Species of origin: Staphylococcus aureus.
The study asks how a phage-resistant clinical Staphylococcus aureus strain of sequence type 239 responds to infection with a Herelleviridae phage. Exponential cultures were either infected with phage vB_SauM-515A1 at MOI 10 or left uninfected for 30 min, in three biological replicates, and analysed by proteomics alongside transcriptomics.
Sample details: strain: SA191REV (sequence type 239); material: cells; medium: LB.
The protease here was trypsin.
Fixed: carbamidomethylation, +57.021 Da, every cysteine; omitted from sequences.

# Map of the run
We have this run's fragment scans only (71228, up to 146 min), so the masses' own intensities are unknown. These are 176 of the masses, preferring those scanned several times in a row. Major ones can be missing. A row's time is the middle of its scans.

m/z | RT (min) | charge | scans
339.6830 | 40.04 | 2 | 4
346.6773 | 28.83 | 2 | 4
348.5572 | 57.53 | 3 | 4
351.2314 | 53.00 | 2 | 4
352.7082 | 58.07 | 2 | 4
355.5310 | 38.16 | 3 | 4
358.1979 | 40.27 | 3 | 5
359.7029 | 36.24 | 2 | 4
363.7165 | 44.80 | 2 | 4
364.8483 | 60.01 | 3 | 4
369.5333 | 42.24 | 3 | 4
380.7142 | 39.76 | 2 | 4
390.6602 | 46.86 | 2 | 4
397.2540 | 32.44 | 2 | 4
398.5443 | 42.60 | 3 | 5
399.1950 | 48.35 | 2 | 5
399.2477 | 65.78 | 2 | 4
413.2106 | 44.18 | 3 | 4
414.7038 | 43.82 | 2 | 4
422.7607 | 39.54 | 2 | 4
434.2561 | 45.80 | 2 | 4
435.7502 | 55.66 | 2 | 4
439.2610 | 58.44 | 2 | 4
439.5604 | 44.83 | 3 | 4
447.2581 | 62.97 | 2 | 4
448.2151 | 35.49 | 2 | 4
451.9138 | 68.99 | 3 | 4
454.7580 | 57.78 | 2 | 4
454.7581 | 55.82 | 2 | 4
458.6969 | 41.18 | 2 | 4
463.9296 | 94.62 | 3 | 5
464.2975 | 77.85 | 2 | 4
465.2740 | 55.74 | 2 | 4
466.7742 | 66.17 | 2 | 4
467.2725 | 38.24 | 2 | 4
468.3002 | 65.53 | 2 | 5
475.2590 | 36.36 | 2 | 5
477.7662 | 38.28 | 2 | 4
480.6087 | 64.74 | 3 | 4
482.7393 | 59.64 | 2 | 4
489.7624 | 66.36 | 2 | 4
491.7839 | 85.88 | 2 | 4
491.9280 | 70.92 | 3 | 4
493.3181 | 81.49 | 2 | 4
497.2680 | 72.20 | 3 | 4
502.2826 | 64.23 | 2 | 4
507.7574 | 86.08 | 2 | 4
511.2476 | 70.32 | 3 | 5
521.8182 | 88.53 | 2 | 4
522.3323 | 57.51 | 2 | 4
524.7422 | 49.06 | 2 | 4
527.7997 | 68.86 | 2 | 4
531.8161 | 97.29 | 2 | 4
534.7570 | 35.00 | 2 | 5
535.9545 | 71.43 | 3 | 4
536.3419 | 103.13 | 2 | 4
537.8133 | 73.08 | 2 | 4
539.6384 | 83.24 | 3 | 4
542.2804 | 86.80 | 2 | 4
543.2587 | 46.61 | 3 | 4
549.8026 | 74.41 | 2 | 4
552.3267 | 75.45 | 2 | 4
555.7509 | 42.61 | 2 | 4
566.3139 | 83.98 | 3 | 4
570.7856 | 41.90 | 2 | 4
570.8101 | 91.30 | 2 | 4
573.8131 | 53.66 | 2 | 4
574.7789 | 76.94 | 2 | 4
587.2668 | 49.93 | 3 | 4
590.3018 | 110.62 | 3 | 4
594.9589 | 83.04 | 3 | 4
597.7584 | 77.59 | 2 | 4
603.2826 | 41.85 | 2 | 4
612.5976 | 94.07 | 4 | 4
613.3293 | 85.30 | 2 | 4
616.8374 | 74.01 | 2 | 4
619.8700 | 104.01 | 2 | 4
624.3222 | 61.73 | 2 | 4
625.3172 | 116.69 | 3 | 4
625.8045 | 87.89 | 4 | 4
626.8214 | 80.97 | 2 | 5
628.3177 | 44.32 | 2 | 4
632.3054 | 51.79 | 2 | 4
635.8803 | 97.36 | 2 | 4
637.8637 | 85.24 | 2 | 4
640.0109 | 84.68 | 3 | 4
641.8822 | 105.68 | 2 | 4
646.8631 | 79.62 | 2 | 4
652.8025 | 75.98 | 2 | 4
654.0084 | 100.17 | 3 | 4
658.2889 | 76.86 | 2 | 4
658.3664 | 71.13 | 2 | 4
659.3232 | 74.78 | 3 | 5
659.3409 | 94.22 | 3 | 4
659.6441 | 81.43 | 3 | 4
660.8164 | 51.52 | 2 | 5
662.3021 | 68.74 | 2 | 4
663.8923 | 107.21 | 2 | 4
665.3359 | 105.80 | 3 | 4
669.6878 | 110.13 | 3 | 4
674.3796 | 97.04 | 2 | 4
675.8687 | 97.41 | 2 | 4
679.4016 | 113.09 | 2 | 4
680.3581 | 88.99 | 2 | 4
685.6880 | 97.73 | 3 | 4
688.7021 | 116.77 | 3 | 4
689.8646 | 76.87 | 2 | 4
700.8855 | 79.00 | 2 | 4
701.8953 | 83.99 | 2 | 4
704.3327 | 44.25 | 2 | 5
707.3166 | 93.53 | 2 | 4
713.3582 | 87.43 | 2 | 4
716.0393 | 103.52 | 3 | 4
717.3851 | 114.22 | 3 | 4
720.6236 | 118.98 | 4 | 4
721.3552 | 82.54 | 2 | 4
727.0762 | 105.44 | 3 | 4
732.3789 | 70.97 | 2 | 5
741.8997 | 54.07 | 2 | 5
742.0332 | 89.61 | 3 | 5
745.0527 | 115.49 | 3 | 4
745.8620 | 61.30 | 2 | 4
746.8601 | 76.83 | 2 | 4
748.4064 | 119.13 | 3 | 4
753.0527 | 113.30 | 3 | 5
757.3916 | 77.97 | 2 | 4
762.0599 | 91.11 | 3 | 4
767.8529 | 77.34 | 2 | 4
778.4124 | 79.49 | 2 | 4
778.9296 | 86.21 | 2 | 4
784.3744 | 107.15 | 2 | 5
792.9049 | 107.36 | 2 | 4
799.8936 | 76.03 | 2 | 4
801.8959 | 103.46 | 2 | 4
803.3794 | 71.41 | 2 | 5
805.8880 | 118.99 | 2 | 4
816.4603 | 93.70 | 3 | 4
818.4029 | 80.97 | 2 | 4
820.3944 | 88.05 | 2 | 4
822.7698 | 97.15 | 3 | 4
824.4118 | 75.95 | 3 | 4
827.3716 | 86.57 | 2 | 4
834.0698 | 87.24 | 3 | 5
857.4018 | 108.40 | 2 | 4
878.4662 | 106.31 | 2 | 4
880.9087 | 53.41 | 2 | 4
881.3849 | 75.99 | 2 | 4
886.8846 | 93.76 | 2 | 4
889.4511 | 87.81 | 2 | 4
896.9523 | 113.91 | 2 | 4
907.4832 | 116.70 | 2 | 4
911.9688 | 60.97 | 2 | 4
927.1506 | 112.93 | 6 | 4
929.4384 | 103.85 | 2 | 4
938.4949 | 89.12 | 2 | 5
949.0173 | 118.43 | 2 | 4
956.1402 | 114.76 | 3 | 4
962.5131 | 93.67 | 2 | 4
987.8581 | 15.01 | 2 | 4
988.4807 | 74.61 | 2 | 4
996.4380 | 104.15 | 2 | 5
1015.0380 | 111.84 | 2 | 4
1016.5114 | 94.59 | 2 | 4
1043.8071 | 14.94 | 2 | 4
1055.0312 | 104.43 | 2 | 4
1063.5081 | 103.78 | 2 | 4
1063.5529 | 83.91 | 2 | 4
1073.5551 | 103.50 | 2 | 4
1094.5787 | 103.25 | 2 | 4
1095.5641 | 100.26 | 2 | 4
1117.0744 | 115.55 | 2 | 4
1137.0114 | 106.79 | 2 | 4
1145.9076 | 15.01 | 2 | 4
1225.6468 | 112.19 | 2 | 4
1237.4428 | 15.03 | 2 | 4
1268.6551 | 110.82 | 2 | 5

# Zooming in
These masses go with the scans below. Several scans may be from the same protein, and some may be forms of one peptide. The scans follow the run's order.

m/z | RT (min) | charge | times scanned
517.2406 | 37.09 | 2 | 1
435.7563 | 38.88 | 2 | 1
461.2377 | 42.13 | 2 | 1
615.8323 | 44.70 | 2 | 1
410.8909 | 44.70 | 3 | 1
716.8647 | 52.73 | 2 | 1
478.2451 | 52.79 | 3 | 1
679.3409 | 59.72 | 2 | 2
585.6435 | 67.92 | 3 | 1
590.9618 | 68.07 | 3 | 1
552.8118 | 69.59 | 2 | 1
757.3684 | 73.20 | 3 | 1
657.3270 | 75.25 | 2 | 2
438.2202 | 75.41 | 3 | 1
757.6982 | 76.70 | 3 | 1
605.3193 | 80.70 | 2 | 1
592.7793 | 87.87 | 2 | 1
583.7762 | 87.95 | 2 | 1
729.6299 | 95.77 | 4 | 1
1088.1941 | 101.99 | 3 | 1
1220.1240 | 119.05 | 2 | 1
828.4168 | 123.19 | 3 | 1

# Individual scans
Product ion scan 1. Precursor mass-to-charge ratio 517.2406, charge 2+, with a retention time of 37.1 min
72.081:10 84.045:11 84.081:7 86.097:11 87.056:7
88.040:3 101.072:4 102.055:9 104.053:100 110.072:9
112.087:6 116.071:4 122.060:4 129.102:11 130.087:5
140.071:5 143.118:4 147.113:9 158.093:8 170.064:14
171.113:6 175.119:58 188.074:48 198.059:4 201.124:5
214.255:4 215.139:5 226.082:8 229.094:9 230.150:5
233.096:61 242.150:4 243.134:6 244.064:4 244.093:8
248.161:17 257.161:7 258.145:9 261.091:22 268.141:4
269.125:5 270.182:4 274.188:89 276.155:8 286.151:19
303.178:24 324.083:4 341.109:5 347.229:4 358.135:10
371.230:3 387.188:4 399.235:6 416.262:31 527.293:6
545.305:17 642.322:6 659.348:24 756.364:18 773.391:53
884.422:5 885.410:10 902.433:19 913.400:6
Candidate sequences:
1. MENNELQR (high)
From: Amino acid permease (D7S40_08750, A0A641A8A4)
Peaks accounted for: 175.119 (y1), 303.178 (y2), 416.262 (y3), 545.305 (y4), 659.348 (y5), 773.391 (y6), 902.433 (y7), 261.091 (b2), 158.093 (y1-NH3), 286.151 (y2-NH3), 399.235 (y3-NH3), 527.293 (y4-H2O), 642.322 (y5-NH3), 756.364 (y6-NH3), 884.422 (y7-H2O), 885.410 (y7-NH3), 233.096 (a2), 215.139 (int(EL-CO)), 226.082 (int(EN-H2O)), 229.094 (int(NN)), 242.150 (int(LQ)), 243.134 (int(EL)), 244.093 (int(EN)), 358.135 (int(ENN)), 84.045 (Imm-E-H2O), 86.097 (Imm-L/I), 87.056 (Imm-N), 101.072 (Imm-Q), 102.055 (Imm-E), 104.053 (Imm-M), 112.087 (Imm-R-NH3)

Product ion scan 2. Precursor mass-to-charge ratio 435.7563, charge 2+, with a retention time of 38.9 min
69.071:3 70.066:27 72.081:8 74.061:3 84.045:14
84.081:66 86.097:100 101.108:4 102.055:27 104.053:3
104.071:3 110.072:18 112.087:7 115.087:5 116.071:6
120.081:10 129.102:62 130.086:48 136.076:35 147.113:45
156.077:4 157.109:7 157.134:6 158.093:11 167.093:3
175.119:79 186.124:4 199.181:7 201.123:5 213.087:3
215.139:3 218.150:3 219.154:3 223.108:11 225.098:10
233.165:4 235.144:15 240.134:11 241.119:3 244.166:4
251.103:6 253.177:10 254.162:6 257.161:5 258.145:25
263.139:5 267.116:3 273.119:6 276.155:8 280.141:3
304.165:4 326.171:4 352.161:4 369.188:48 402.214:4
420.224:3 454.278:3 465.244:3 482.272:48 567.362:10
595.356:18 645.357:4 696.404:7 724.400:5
Candidate sequences:
1. RPDLIEK (fairly high)
From: tRNA (guanine-N(1)-)-methyltransferase (trmD, P66970)
Peaks accounted for: 147.113 (y1), 276.155 (y2), 254.162 (b2), 369.188 (b3), 482.272 (b4), 595.356 (b5), 724.400 (b6), 129.102 (y1-H2O), 130.086 (y1-NH3), 258.145 (y2-H2O), 352.161 (b3-NH3), 465.244 (b4-NH3), 454.278 (a4), 567.362 (a5), 696.404 (a6), 213.087 (int(PD)), 326.171 (int(PDL)), 70.066 (Imm-P), 84.045 (Imm-E-H2O), 84.081 (Imm-K-NH3), 86.097 (Imm-L/I), 101.108 (Imm-K), 102.055 (Imm-E), 112.087 (Imm-R-NH3)

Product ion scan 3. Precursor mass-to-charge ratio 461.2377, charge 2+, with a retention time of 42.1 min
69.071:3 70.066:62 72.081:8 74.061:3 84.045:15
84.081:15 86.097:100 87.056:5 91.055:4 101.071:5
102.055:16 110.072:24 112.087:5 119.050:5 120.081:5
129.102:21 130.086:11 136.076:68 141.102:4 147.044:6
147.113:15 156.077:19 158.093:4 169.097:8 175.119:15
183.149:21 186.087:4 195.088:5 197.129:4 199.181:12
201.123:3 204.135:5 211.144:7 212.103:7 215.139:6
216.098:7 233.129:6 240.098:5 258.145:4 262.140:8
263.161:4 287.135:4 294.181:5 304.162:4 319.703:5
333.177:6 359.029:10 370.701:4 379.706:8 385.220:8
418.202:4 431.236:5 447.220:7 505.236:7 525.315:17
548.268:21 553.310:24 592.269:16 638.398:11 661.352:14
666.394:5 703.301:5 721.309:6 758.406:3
Candidate sequences:
1. YPLTNADK (high)
From: a variant or close relative of tRNA (guanine-N(1)-)-methyltransferase (trmD, P66970)
Peaks accounted for: 147.113 (y1), 262.140 (y2), 333.177 (y3), 447.220 (y4), 548.268 (y5), 661.352 (y6), 758.406 (y7), 379.706 (y7(2+)), 129.102 (y1-H2O), 130.086 (y1-NH3), 370.701 (y7-H2O(2+)), 233.129 (a2), 158.093 (int(NA-CO)), 183.149 (int(PL-CO)), 186.087 (int(NA)), 197.129 (int(LT-H2O)), 211.144 (int(PL)), 215.139 (int(LT)), 216.098 (int(TN)), 287.135 (int(TNA)), 70.066 (Imm-P), 74.061 (Imm-T), 84.081 (Imm-K-NH3), 86.097 (Imm-L/I), 87.056 (Imm-N), 136.076 (Imm-Y)

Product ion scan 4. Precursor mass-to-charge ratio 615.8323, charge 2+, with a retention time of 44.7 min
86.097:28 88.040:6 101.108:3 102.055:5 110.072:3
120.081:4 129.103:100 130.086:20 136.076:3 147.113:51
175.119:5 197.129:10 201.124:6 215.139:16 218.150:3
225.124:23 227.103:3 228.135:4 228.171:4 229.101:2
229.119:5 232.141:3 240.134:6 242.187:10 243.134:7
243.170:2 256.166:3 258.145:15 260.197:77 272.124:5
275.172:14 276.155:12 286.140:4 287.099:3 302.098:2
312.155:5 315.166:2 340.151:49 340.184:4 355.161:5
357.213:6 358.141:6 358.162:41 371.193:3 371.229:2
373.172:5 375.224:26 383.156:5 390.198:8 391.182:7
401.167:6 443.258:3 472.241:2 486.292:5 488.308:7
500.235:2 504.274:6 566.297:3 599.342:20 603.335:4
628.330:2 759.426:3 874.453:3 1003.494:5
Candidate sequences:
1. VKEDGVVIDEK (high)
From: Xanthine phosphoribosyltransferase (xpt, Q99WJ1)
Peaks accounted for: 147.113 (y1), 276.155 (y2), 391.182 (y3), 603.335 (y5), 759.426 (y7), 874.453 (y8), 1003.494 (y9), 566.297 (y10(2+)), 228.171 (b2), 357.213 (b3), 472.241 (b4), 628.330 (b6), 129.103 (y1-H2O), 130.086 (y1-NH3), 258.145 (y2-H2O), 373.172 (y3-H2O), 340.184 (b3-NH3), 256.166 (int(GVV)), 272.124 (int(DGV)), 302.098 (int(EDG)), 340.151 (int(IDE-H2O)), 358.162 (int(IDE)), 371.193 (int(DGVV)), 401.167 (int(EDGV)), 86.097 (Imm-L/I), 88.040 (Imm-D), 101.108 (Imm-K), 102.055 (Imm-E)

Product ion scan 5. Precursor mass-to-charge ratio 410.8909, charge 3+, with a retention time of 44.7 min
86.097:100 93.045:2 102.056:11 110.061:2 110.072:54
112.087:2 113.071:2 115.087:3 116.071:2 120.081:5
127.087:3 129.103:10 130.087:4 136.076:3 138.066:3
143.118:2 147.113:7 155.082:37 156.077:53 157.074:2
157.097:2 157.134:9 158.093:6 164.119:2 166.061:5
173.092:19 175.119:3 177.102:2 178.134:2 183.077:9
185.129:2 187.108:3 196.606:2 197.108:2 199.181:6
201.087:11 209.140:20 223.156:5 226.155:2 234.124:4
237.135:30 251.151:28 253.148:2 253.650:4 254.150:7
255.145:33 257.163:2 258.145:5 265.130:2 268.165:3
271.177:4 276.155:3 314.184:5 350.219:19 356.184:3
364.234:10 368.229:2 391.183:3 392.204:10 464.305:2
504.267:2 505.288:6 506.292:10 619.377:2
Same neutral mass as scan 4, at another charge and at about the same time. Shared peaks include that scan's y1, y2 and y3.
Candidate sequences:
1. VKEDGVVIDEK (high)
From: Xanthine phosphoribosyltransferase (xpt, Q99WJ1)
Peaks accounted for: 147.113 (y1), 276.155 (y2), 391.183 (y3), 504.267 (y4), 129.103 (y1-H2O), 130.087 (y1-NH3), 258.145 (y2-H2O), 86.097 (Imm-L/I), 102.056 (Imm-E)

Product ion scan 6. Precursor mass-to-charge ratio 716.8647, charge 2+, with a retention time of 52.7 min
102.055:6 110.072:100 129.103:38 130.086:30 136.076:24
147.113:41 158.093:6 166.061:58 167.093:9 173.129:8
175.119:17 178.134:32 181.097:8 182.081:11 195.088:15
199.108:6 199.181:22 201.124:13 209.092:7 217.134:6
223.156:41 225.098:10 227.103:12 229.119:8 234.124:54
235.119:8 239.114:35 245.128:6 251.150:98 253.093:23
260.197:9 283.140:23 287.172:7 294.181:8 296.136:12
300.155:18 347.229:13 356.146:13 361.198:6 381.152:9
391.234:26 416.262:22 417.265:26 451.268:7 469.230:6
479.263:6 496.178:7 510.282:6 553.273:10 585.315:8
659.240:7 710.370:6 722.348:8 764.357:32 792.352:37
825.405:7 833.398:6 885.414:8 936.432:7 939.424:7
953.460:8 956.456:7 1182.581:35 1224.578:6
Candidate sequences:
1. LHPEELEGHPFK (fairly high)
From: Amino acid permease (D7S40_08750, A0A641A8A4)
Peaks accounted for: 147.113 (y1), 294.181 (y2), 391.234 (y3), 585.315 (y5), 1182.581 (y10), 251.150 (b2), 129.103 (y1-H2O), 130.086 (y1-NH3), 510.282 (y4-H2O), 223.156 (a2), 300.155 (int(LEG)), 356.146 (int(PEE)), 469.230 (int(PEEL)), 102.055 (Imm-E), 110.072 (Imm-H)

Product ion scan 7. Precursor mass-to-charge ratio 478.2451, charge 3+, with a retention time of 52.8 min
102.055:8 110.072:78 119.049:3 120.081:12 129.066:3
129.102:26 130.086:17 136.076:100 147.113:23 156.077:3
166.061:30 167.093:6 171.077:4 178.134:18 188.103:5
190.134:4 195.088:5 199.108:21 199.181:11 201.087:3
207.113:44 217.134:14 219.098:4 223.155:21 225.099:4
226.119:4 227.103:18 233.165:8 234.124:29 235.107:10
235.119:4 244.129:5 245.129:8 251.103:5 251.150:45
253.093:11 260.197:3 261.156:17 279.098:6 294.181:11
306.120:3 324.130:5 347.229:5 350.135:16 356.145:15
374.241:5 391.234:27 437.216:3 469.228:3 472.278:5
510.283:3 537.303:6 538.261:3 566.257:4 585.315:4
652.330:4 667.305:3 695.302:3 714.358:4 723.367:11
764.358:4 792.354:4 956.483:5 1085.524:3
The same neutral mass as scan 6, in a different charge state and at about the same time. Shared peaks include scan 6's b2, y1, y2, y3 and y5.
Candidate sequences:
1. LHPEELEGHPFK (high)
From: Amino acid permease (D7S40_08750, A0A641A8A4)
Peaks accounted for: 147.113 (y1), 294.181 (y2), 391.234 (y3), 585.315 (y5), 714.358 (y6), 956.483 (y8), 1085.524 (y9), 251.150 (b2), 129.102 (y1-H2O), 130.086 (y1-NH3), 510.283 (y4-H2O), 223.155 (a2), 306.120 (int(EGH-H2O)), 324.130 (int(EGH)), 356.145 (int(PEE)), 437.216 (int(LEGH)), 469.228 (int(PEEL)), 102.055 (Imm-E), 110.072 (Imm-H), 120.081 (Imm-F)

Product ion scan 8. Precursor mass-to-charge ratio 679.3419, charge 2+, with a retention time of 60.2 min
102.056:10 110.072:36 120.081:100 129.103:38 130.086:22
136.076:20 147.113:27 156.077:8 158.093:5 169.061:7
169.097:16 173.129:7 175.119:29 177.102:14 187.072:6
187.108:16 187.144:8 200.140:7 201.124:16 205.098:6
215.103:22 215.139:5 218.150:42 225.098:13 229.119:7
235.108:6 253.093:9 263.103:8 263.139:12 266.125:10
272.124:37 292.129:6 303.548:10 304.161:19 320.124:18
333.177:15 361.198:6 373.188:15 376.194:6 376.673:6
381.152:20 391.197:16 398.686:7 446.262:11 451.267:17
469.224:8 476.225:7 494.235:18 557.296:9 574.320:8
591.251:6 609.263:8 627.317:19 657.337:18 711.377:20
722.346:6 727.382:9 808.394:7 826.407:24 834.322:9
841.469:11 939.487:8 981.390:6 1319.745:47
Candidate sequences:
1. VDGFLN(deam)HQIDAK (high)
From: Xanthine phosphoribosyltransferase (xpt, Q99WJ1)
Peaks accounted for: 147.113 (y1), 218.150 (y2), 333.177 (y3), 446.262 (y4), 574.320 (y5), 711.377 (y6), 826.407 (y7), 939.487 (y8), 215.103 (b2), 272.124 (b3), 129.103 (y1-H2O), 130.086 (y1-NH3), 200.140 (y2-H2O), 201.124 (y2-NH3), 557.296 (y5-NH3), 808.394 (y7-H2O), 187.108 (a2), 177.102 (int(GF-CO)), 187.072 (int(DA)), 205.098 (int(GF)), 225.098 (int(N(deam)H-CO)), 229.119 (int(LN(deam))), 253.093 (int(N(deam)H)), 266.125 (int(HQ)), 320.124 (int(DGF)), 381.152 (int(N(deam)HQ)), 494.235 (int(LN(deam)HQ)), 110.072 (Imm-H), 120.081 (Imm-F)

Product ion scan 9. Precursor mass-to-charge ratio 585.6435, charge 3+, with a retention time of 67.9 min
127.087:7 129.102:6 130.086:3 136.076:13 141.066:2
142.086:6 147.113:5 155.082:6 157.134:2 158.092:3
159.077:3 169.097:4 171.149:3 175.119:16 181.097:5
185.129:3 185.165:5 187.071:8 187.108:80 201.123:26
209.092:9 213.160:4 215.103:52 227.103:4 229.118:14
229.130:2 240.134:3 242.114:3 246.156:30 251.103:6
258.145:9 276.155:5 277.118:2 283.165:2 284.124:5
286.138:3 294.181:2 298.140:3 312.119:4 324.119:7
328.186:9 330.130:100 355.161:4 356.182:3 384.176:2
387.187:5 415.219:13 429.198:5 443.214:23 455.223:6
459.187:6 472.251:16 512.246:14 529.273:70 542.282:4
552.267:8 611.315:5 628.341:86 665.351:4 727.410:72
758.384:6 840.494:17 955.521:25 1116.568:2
Candidate sequences: no confident match
Part of the spectrum fits: DVDIVVGPEAR, 2+, precursor 585.31. Ions: 175.119 (y1), 215.103 (b2), 246.156 (y2), 330.130 (b3), 443.214 (b4), 472.251 (y4), 529.273 (y5), 542.282 (b5), 628.341 (y6), 727.410 (y7), 840.494 (y8), 955.521 (y9)

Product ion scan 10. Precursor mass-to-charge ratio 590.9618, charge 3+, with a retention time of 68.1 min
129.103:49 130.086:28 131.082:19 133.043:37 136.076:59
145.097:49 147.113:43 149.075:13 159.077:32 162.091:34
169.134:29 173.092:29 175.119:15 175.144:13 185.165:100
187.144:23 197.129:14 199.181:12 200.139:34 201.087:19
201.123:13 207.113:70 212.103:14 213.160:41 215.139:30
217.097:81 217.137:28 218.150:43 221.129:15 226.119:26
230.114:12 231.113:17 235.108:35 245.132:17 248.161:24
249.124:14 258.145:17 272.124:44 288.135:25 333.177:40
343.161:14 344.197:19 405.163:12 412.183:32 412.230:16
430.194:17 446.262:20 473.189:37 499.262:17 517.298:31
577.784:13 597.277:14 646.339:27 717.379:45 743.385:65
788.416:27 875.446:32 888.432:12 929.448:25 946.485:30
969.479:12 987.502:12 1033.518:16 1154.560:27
Candidate sequences:
1. VILMCPQGEPFSHQK (high)
From: tRNA (guanine-N(1)-)-methyltransferase (trmD, P66970)
Peaks accounted for: 147.113 (y1), 412.230 (y3), 499.262 (y4), 743.385 (y6), 929.448 (y8), 1154.560 (y10), 577.784 (y10(2+)), 213.160 (b2), 129.103 (y1-H2O), 130.086 (y1-NH3), 258.145 (y2-NH3), 185.165 (a2), 405.163 (int(LMC)), 412.183 (int(PQGE)), 597.277 (int(PFSHQ)), 133.043 (Imm-C(cam))
Further peaks fit a co-eluting peptide: FSASAAEAIDAK, 2+, precursor 590.80. Ions: 218.150 (y2), 235.108 (b2), 333.177 (y3), 446.262 (y4), 517.298 (y5), 646.339 (y6), 717.379 (y7), 788.416 (y8), 875.446 (y9), 946.485 (y10), 1033.518 (y11)

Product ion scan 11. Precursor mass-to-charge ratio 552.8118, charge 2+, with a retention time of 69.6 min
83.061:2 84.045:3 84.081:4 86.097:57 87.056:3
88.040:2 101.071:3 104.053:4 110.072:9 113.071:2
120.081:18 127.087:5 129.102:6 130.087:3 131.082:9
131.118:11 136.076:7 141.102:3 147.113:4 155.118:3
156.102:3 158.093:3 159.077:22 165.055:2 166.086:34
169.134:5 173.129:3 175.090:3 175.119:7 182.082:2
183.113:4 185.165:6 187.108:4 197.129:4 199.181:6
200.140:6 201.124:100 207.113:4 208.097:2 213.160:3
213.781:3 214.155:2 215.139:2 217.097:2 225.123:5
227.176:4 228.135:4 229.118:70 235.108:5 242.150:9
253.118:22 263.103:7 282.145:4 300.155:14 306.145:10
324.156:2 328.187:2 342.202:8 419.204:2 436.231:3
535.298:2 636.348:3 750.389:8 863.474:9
Candidate sequences:
1. LQINTVNFR (high)
From: tRNA (guanine-N(1)-)-methyltransferase (trmD, P66970)
Peaks accounted for: 175.119 (y1), 436.231 (y3), 535.298 (y4), 636.348 (y5), 750.389 (y6), 863.474 (y7), 242.150 (b2), 158.093 (y1-NH3), 419.204 (y3-NH3), 225.123 (b2-NH3), 214.155 (a2), 84.045 (Imm-Q-NH3), 86.097 (Imm-L/I), 87.056 (Imm-N), 101.071 (Imm-Q), 120.081 (Imm-F)

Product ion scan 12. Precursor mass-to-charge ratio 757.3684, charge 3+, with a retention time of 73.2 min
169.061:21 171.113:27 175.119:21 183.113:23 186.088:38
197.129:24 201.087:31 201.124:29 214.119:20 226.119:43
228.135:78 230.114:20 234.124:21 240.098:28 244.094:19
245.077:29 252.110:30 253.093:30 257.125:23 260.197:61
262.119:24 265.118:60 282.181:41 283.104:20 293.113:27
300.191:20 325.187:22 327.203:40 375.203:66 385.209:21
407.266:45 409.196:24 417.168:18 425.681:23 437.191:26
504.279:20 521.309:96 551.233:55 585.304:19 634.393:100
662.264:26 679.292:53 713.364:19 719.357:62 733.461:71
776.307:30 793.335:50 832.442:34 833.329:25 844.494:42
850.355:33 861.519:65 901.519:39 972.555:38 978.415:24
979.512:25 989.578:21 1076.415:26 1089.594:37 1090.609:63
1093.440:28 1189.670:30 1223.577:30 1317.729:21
Candidate sequences:
1. ANNHNQNGQDSTQQVINFLK (high)
From: Small integral membrane protein-protein (SAMEA2078260_00004, A0A6H3V271)
Peaks accounted for: 260.197 (y2), 407.266 (y3), 521.309 (y4), 634.393 (y5), 733.461 (y6), 861.519 (y7), 989.578 (y8), 186.088 (b2), 437.191 (b4), 551.233 (b5), 679.292 (b6), 793.335 (b7), 850.355 (b8), 425.681 (b8(2+)), 978.415 (b9), 1093.440 (b10), 504.279 (y4-NH3), 844.494 (y7-NH3), 972.555 (y8-NH3), 169.061 (b2-NH3), 283.104 (b3-NH3), 662.264 (b6-NH3), 776.307 (b7-NH3), 833.329 (b8-NH3), 417.168 (b8-NH3(2+)), 1076.415 (b10-NH3), 409.196 (a4), 228.135 (int(QV)), 230.114 (int(TQ)), 234.124 (int(NF-CO)), 244.094 (int(QD)), 252.110 (int(NH)), 257.125 (int(QQ)), 262.119 (int(NF)), 327.203 (int(VIN)), 375.203 (int(INF))

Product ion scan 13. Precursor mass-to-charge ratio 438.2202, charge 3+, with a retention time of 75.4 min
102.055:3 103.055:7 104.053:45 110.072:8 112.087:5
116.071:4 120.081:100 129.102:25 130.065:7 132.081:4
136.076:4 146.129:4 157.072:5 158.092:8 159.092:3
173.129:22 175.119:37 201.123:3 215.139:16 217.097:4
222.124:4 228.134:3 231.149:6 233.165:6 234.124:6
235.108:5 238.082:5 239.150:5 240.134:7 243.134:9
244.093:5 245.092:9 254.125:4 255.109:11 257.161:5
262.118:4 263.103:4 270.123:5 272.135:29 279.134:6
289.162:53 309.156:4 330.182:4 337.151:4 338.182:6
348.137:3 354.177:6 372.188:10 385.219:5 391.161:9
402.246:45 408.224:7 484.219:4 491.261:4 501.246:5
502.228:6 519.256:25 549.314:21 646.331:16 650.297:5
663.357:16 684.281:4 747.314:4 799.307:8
Candidate sequences:
1. KQDFMNFLNR (high)
From: Small integral membrane protein-protein (SAMEA2078260_00004, A0A6H3V271)
Peaks accounted for: 175.119 (y1), 289.162 (y2), 402.246 (y3), 549.314 (y4), 663.357 (y5), 257.161 (b2), 372.188 (b3), 519.256 (b4), 650.297 (b5), 158.092 (y1-NH3), 272.135 (y2-NH3), 385.219 (y3-NH3), 646.331 (y5-NH3), 239.150 (b2-H2O), 240.134 (b2-NH3), 120.081 (b2-H2O(2+)), 354.177 (b3-H2O), 501.246 (b4-H2O), 502.228 (b4-NH3), 747.314 (b6-NH3), 491.261 (a4), 228.134 (int(LN)), 234.124 (int(NF-CO)), 235.108 (int(DF-CO)), 244.093 (int(QD)), 262.118 (int(NF)), 263.103 (int(DF)), 391.161 (int(QDF)), 104.053 (Imm-M), 112.087 (Imm-R-NH3)

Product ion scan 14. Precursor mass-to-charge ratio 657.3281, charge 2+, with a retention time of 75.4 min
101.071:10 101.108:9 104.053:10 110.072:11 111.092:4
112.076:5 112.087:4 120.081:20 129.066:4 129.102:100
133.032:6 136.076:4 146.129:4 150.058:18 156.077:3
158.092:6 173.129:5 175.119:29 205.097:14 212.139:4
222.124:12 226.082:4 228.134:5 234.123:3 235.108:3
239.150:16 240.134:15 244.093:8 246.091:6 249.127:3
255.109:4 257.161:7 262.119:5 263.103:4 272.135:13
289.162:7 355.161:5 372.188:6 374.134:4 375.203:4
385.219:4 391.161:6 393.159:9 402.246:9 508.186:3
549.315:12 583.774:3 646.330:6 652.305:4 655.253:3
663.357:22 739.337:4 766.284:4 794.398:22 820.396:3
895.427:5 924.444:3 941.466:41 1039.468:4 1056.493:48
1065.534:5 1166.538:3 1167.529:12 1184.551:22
Candidate sequences:
1. KQDFMNFLNR isolated at M+1 (high)
From: Small integral membrane protein-protein (SAMEA2078260_00004, A0A6H3V271)
Peaks accounted for: 175.119 (y1), 289.162 (y2), 402.246 (y3), 549.315 (y4), 663.357 (y5), 794.398 (y6), 941.466 (y7), 1056.493 (y8), 1184.551 (y9), 257.161 (b2), 372.188 (b3), 158.092 (y1-NH3), 272.135 (y2-NH3), 385.219 (y3-NH3), 646.330 (y5-NH3), 924.444 (y7-NH3), 1039.468 (y8-NH3), 1166.538 (y9-H2O), 1167.529 (y9-NH3), 583.774 (y9-H2O(2+)), 239.150 (b2-H2O), 240.134 (b2-NH3), 355.161 (b3-NH3), 101.108 (a1), 228.134 (int(LN)), 234.123 (int(NF-CO)), 235.108 (int(DF-CO)), 244.093 (int(QD)), 246.091 (int(MN)), 262.119 (int(NF)), 263.103 (int(DF)), 375.203 (int(NFL)), 391.161 (int(QDF)), 393.159 (int(FMN)), 508.186 (int(DFMN)), 101.071 (Imm-Q), 104.053 (Imm-M), 112.087 (Imm-R-NH3), 120.081 (Imm-F)

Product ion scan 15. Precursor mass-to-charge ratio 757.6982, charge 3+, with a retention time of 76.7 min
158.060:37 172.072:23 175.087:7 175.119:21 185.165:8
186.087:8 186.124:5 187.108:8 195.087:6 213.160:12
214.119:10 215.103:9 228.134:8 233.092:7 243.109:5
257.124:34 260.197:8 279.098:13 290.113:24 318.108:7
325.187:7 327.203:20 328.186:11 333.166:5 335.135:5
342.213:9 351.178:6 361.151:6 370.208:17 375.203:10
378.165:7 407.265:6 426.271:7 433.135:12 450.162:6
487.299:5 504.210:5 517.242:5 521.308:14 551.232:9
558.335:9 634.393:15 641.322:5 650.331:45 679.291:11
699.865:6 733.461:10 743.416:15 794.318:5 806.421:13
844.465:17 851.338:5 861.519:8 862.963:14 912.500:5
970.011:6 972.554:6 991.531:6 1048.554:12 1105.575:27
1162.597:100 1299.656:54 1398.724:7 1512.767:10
Relative to scan 12, the neutral mass is about 0.99 Da heavier. Shared peaks include that scan's b5, b6, y2, y3, y4, y5, y6 and y7. Moved by the same mass: scan 12's b7 to 794.318, b8 to 851.338.
Candidate sequences:
1. ANNHNQN(deam)GQDSTQQVINFLK (fairly high)
From: Small integral membrane protein-protein (SAMEA2078260_00004, A0A6H3V271)
Peaks accounted for: 260.197 (y2), 407.265 (y3), 521.308 (y4), 634.393 (y5), 733.461 (y6), 861.519 (y7), 186.087 (b2), 551.232 (b5), 679.291 (b6), 794.318 (b7), 851.338 (b8), 972.554 (y8-NH3)

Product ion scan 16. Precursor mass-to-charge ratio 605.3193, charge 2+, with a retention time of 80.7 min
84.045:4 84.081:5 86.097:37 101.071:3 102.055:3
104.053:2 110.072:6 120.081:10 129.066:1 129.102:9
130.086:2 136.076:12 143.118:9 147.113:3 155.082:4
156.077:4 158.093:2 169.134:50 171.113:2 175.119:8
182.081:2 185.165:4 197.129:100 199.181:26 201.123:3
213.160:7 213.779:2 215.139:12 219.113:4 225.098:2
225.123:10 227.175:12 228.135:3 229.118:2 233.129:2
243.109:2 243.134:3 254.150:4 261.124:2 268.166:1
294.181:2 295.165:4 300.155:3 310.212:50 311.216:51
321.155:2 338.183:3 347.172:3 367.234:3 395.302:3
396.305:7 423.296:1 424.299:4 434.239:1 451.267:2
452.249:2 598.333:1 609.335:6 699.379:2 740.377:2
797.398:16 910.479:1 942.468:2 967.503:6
Candidate sequences:
1. ELGIGMGTLYR (high)
From: HTH-type transcriptional regulator SAV2578 (SAV2578, Q99R60)
Peaks accounted for: 175.119 (y1), 338.183 (y2), 451.267 (y3), 609.335 (y5), 740.377 (y6), 797.398 (y7), 910.479 (y8), 967.503 (y9), 243.134 (b2), 300.155 (b3), 158.093 (y1-NH3), 321.155 (y2-NH3), 434.239 (y3-NH3), 225.123 (b2-H2O), 452.249 (b5-H2O), 102.055 (a1), 215.139 (a2), 228.135 (int(GIG)), 84.045 (Imm-E-H2O), 86.097 (Imm-L/I), 104.053 (Imm-M), 136.076 (Imm-Y)

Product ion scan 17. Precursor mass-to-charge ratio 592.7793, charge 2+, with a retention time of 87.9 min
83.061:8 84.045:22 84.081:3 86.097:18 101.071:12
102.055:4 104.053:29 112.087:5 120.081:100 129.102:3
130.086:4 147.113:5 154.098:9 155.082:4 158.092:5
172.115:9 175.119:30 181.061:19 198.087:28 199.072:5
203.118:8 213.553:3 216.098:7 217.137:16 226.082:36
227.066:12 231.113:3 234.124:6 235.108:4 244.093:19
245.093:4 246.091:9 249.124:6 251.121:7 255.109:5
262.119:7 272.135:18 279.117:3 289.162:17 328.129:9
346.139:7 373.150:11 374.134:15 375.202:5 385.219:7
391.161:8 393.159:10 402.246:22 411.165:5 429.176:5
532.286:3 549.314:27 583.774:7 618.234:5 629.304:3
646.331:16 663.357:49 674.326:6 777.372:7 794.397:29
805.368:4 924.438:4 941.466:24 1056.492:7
Compared with scan 13, this peptide measures about 128.09 Da lighter. Shared peaks include scan 13's y1, y2, y3, y4 and y5. Shifted by that mass: that scan's b3 to 244.093 (b2 here), b4 to 391.161 (b3 here).
Candidate sequences:
1. QDFMNFLNR (high)
From: Small integral membrane protein-protein (SAMEA2078260_00004, A0A6H3V271)
Peaks accounted for: 175.119 (y1), 289.162 (y2), 402.246 (y3), 549.314 (y4), 663.357 (y5), 794.397 (y6), 941.466 (y7), 1056.492 (y8), 244.093 (b2), 391.161 (b3), 158.092 (y1-NH3), 272.135 (y2-NH3), 385.219 (y3-NH3), 532.286 (y4-NH3), 646.331 (y5-NH3), 777.372 (y6-NH3), 924.438 (y7-NH3), 226.082 (b2-H2O), 227.066 (b2-NH3), 373.150 (b3-H2O), 374.134 (b3-NH3), 618.234 (b5-H2O), 101.071 (a1), 216.098 (a2), 583.774 (prec-H2O(2+)), 234.124 (int(NF-CO)), 246.091 (int(MN)), 251.121 (int(FM-CO)), 262.119 (int(NF)), 279.117 (int(FM)), 375.202 (int(NFL)), 393.159 (int(FMN)), 84.045 (Imm-Q-NH3), 86.097 (Imm-L/I), 104.053 (Imm-M), 112.087 (Imm-R-NH3), 120.081 (Imm-F)

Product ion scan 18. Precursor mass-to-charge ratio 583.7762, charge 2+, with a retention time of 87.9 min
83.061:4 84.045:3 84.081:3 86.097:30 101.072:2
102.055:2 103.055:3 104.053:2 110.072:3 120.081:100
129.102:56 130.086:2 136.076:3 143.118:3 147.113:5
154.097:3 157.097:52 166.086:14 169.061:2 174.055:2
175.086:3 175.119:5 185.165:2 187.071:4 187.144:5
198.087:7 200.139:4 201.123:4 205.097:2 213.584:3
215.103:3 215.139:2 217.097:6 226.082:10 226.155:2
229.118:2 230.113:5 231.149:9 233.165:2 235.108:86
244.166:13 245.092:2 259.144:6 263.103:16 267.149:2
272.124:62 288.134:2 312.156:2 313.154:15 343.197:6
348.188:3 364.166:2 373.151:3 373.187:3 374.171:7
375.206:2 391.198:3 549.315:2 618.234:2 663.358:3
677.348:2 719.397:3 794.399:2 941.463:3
Candidate sequences:
1. QD(-h2o)FMNFLNR (very low)
From: Small integral membrane protein-protein (SAMEA2078260_00004, A0A6H3V271), if the peptide is right
Peaks accounted for: 175.119 (y1), 549.315 (y4), 663.358 (y5), 794.399 (y6), 941.463 (y7), 226.082 (b2), 373.151 (b3), 618.234 (b5), 101.072 (a1), 198.087 (a2), 375.206 (int(NFL)), 84.045 (Imm-Q-NH3), 86.097 (Imm-L/I), 104.053 (Imm-M), 120.081 (Imm-F)

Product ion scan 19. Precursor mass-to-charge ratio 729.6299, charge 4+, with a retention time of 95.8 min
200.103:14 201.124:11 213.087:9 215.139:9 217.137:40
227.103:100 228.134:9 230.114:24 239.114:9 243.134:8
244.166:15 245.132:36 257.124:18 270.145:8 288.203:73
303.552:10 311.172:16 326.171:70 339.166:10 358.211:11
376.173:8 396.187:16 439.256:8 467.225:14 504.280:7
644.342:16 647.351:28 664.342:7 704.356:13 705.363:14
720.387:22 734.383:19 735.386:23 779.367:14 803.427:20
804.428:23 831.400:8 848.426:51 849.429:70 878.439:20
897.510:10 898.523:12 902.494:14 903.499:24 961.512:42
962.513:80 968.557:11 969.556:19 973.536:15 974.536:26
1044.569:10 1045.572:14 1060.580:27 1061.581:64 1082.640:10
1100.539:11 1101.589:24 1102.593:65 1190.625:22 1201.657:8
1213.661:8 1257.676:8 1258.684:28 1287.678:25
Candidate sequences: no peptide assigned
Part of the spectrum fits: QAGVGAAVVAELSER, 2+, precursor 728.89. Ions: 200.103 (b2), 257.124 (b3), 504.280 (y4), 704.356 (y6), 803.427 (y7), 902.494 (y8), 973.536 (y9), 1044.569 (y10), 1101.589 (y11), 1257.676 (y13)

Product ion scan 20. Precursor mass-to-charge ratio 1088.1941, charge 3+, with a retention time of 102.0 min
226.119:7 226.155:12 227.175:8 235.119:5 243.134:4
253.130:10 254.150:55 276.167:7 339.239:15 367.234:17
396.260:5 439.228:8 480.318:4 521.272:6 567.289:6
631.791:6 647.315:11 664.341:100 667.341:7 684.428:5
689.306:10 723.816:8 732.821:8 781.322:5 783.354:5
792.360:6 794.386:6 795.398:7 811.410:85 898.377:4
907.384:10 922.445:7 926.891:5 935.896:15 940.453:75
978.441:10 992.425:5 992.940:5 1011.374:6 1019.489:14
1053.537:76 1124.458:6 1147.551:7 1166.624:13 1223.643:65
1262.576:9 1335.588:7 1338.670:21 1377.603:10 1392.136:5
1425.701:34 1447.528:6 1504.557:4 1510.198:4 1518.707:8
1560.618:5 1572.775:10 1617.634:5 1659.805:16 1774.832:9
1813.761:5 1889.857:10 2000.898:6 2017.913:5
Candidate sequences:
1. LIPGVLGNEQSHQDDSFSDGLLEFPQYTR (high)
From: tRNA (guanine-N(1)-)-methyltransferase (trmD, P66970)
Peaks accounted for: 276.167 (y2), 439.228 (y3), 567.289 (y4), 664.341 (y5), 811.410 (y6), 940.453 (y7), 1053.537 (y8), 1166.624 (y9), 1223.643 (y10), 1338.670 (y11), 1425.701 (y12), 1572.775 (y13), 1659.805 (y14), 1774.832 (y15), 1889.857 (y16), 2017.913 (y17), 1335.588 (y23(2+)), 1392.136 (y24(2+)), 1518.707 (y27(2+)), 227.175 (b2), 480.318 (b5), 647.315 (y5-NH3), 794.386 (y6-NH3), 922.445 (y7-H2O), 2000.898 (y17-NH3), 1510.198 (y27-NH3(2+)), 226.119 (int(PQ)), 243.134 (int(LE)), 254.150 (int(PGV)), 367.234 (int(IPGV))

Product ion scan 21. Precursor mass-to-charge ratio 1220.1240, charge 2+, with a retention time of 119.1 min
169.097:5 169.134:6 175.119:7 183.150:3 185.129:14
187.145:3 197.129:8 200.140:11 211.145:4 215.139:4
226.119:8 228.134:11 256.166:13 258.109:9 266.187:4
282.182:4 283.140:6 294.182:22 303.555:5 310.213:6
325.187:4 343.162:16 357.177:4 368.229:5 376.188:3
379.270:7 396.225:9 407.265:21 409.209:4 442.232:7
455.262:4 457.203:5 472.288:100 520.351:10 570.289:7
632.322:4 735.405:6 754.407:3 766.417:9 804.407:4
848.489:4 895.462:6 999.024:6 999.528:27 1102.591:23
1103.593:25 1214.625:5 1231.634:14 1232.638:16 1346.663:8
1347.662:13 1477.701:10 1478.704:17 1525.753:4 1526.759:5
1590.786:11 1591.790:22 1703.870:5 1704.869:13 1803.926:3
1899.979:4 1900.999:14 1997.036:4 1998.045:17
Candidate sequences: none found
Part of the spectrum fits: ALAADPPVILMDEPFSALDPISR, 2+, precursor 1219.63. Ions: 175.119 (y1), 185.129 (b2), 256.166 (b3), 442.232 (b5), 472.288 (y4), 735.405 (b8), 848.489 (b9), 1102.591 (y10), 1231.634 (y11), 1346.663 (y12), 1477.701 (y13), 1590.786 (y14), 1703.870 (y15), 1899.979 (y17), 1997.036 (y18)

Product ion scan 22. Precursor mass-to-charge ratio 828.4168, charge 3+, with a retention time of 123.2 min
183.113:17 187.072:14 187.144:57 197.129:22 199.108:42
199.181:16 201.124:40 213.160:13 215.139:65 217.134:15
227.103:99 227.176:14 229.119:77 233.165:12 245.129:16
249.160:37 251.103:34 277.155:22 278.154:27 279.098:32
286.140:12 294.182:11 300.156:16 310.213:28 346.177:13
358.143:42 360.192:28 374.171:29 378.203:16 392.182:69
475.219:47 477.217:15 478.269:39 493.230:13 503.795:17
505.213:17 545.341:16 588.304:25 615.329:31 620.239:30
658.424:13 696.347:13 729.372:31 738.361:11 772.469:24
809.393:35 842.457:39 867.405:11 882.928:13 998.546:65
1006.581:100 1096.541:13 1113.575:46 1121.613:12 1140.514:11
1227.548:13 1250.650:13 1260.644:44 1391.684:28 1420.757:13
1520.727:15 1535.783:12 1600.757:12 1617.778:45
Candidate sequences:
1. IDYLTLFPEMFDGVLNHSIMK (high)
From: tRNA (guanine-N(1)-)-methyltransferase (trmD, P66970)
Peaks accounted for: 278.154 (y2), 478.269 (y4), 615.329 (y5), 729.372 (y6), 842.457 (y7), 998.546 (y9), 1113.575 (y10), 1260.644 (y11), 1391.684 (y12), 696.347 (y12(2+)), 1520.727 (y13), 1617.778 (y14), 809.393 (y14(2+)), 882.928 (y15(2+)), 229.119 (b2), 392.182 (b3), 1096.541 (y10-NH3), 1600.757 (y14-NH3), 374.171 (b3-H2O), 588.304 (b5-H2O), 201.124 (a2), 187.144 (int(LT-CO)), 197.129 (int(LT-H2O)), 199.108 (int(PE-CO)), 213.160 (int(VL)), 215.139 (int(LT)), 217.134 (int(FP-CO)), 227.103 (int(PE)), 245.129 (int(FP)), 249.160 (int(YL-CO)), 251.103 (int(DY-CO)), 277.155 (int(YL)), 279.098 (int(DY)), 358.143 (int(PEM)), 360.192 (int(YLT-H2O)), 378.203 (int(YLT)), 493.230 (int(DYLT)), 505.213 (int(FPEM)), 620.239 (int(PEMFD))

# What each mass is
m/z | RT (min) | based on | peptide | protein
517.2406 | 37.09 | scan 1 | MENNELQR | Amino acid permease (A0A641A8A4)
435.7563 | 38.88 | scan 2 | RPDLIEK | trmD
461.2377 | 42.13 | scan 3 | YPLTNADK | a variant or close relative of trmD
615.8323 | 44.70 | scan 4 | VKEDGVVIDEK | xpt
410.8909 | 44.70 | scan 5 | VKEDGVVIDEK | xpt
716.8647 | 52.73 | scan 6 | LHPEELEGHPFK | Amino acid permease (A0A641A8A4)
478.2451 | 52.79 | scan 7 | LHPEELEGHPFK | Amino acid permease (A0A641A8A4)
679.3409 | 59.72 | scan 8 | VDGFLN(deam)HQIDAK | xpt
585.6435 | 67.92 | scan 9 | unlabelled | -
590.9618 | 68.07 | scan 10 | VILMCPQGEPFSHQK | trmD
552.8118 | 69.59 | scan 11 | LQINTVNFR | trmD
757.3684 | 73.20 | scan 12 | ANNHNQNGQDSTQQVINFLK | Small integral membrane protein-protein (A0A6H3V271)
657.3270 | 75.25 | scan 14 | KQDFMNFLNR isolated at M+1 | Small integral membrane protein-protein (A0A6H3V271)
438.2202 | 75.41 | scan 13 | KQDFMNFLNR | Small integral membrane protein-protein (A0A6H3V271)
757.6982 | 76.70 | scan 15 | ANNHNQN(deam)GQDSTQQVINFLK | Small integral membrane protein-protein (A0A6H3V271)
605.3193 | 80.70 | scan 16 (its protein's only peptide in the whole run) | ELGIGMGTLYR | SAV2578 (rests on one peptide)
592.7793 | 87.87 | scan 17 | QDFMNFLNR | Small integral membrane protein-protein (A0A6H3V271)
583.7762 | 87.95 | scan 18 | QD(-h2o)FMNFLNR (only a guess) | Small integral membrane protein-protein (A0A6H3V271), if the peptide is right
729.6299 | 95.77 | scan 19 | unlabelled | -
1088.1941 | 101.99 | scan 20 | LIPGVLGNEQSHQDDSFSDGLLEFPQYTR | trmD
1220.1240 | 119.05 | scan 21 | unlabelled | -
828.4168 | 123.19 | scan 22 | IDYLTLFPEMFDGVLNHSIMK | trmD

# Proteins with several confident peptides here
- Scans 1, 6 and 7: 2 peptides of Amino acid permease (D7S40_08750, A0A641A8A4). These scans cover residues 1-8 and 390-401 of its 459 residues.
- Scans 2, 3, 10, 11, 20 and 22: 6 peptides of tRNA (guanine-N(1)-)-methyltransferase (trmD, P66970) or of its close relatives.
- Scans 4, 5 and 8: 2 peptides of Xanthine phosphoribosyltransferase (xpt, Q99WJ1). These scans cover residues 8-18 and 22-33 of its 192 residues.
- Scans 12, 13, 14, 15 and 17: 3 peptides of Small integral membrane protein-protein (SAMEA2078260_00004, A0A6H3V271). These scans cover residues 2-21 and 68-77 of its 79 residues. Scan 18 may belong here too.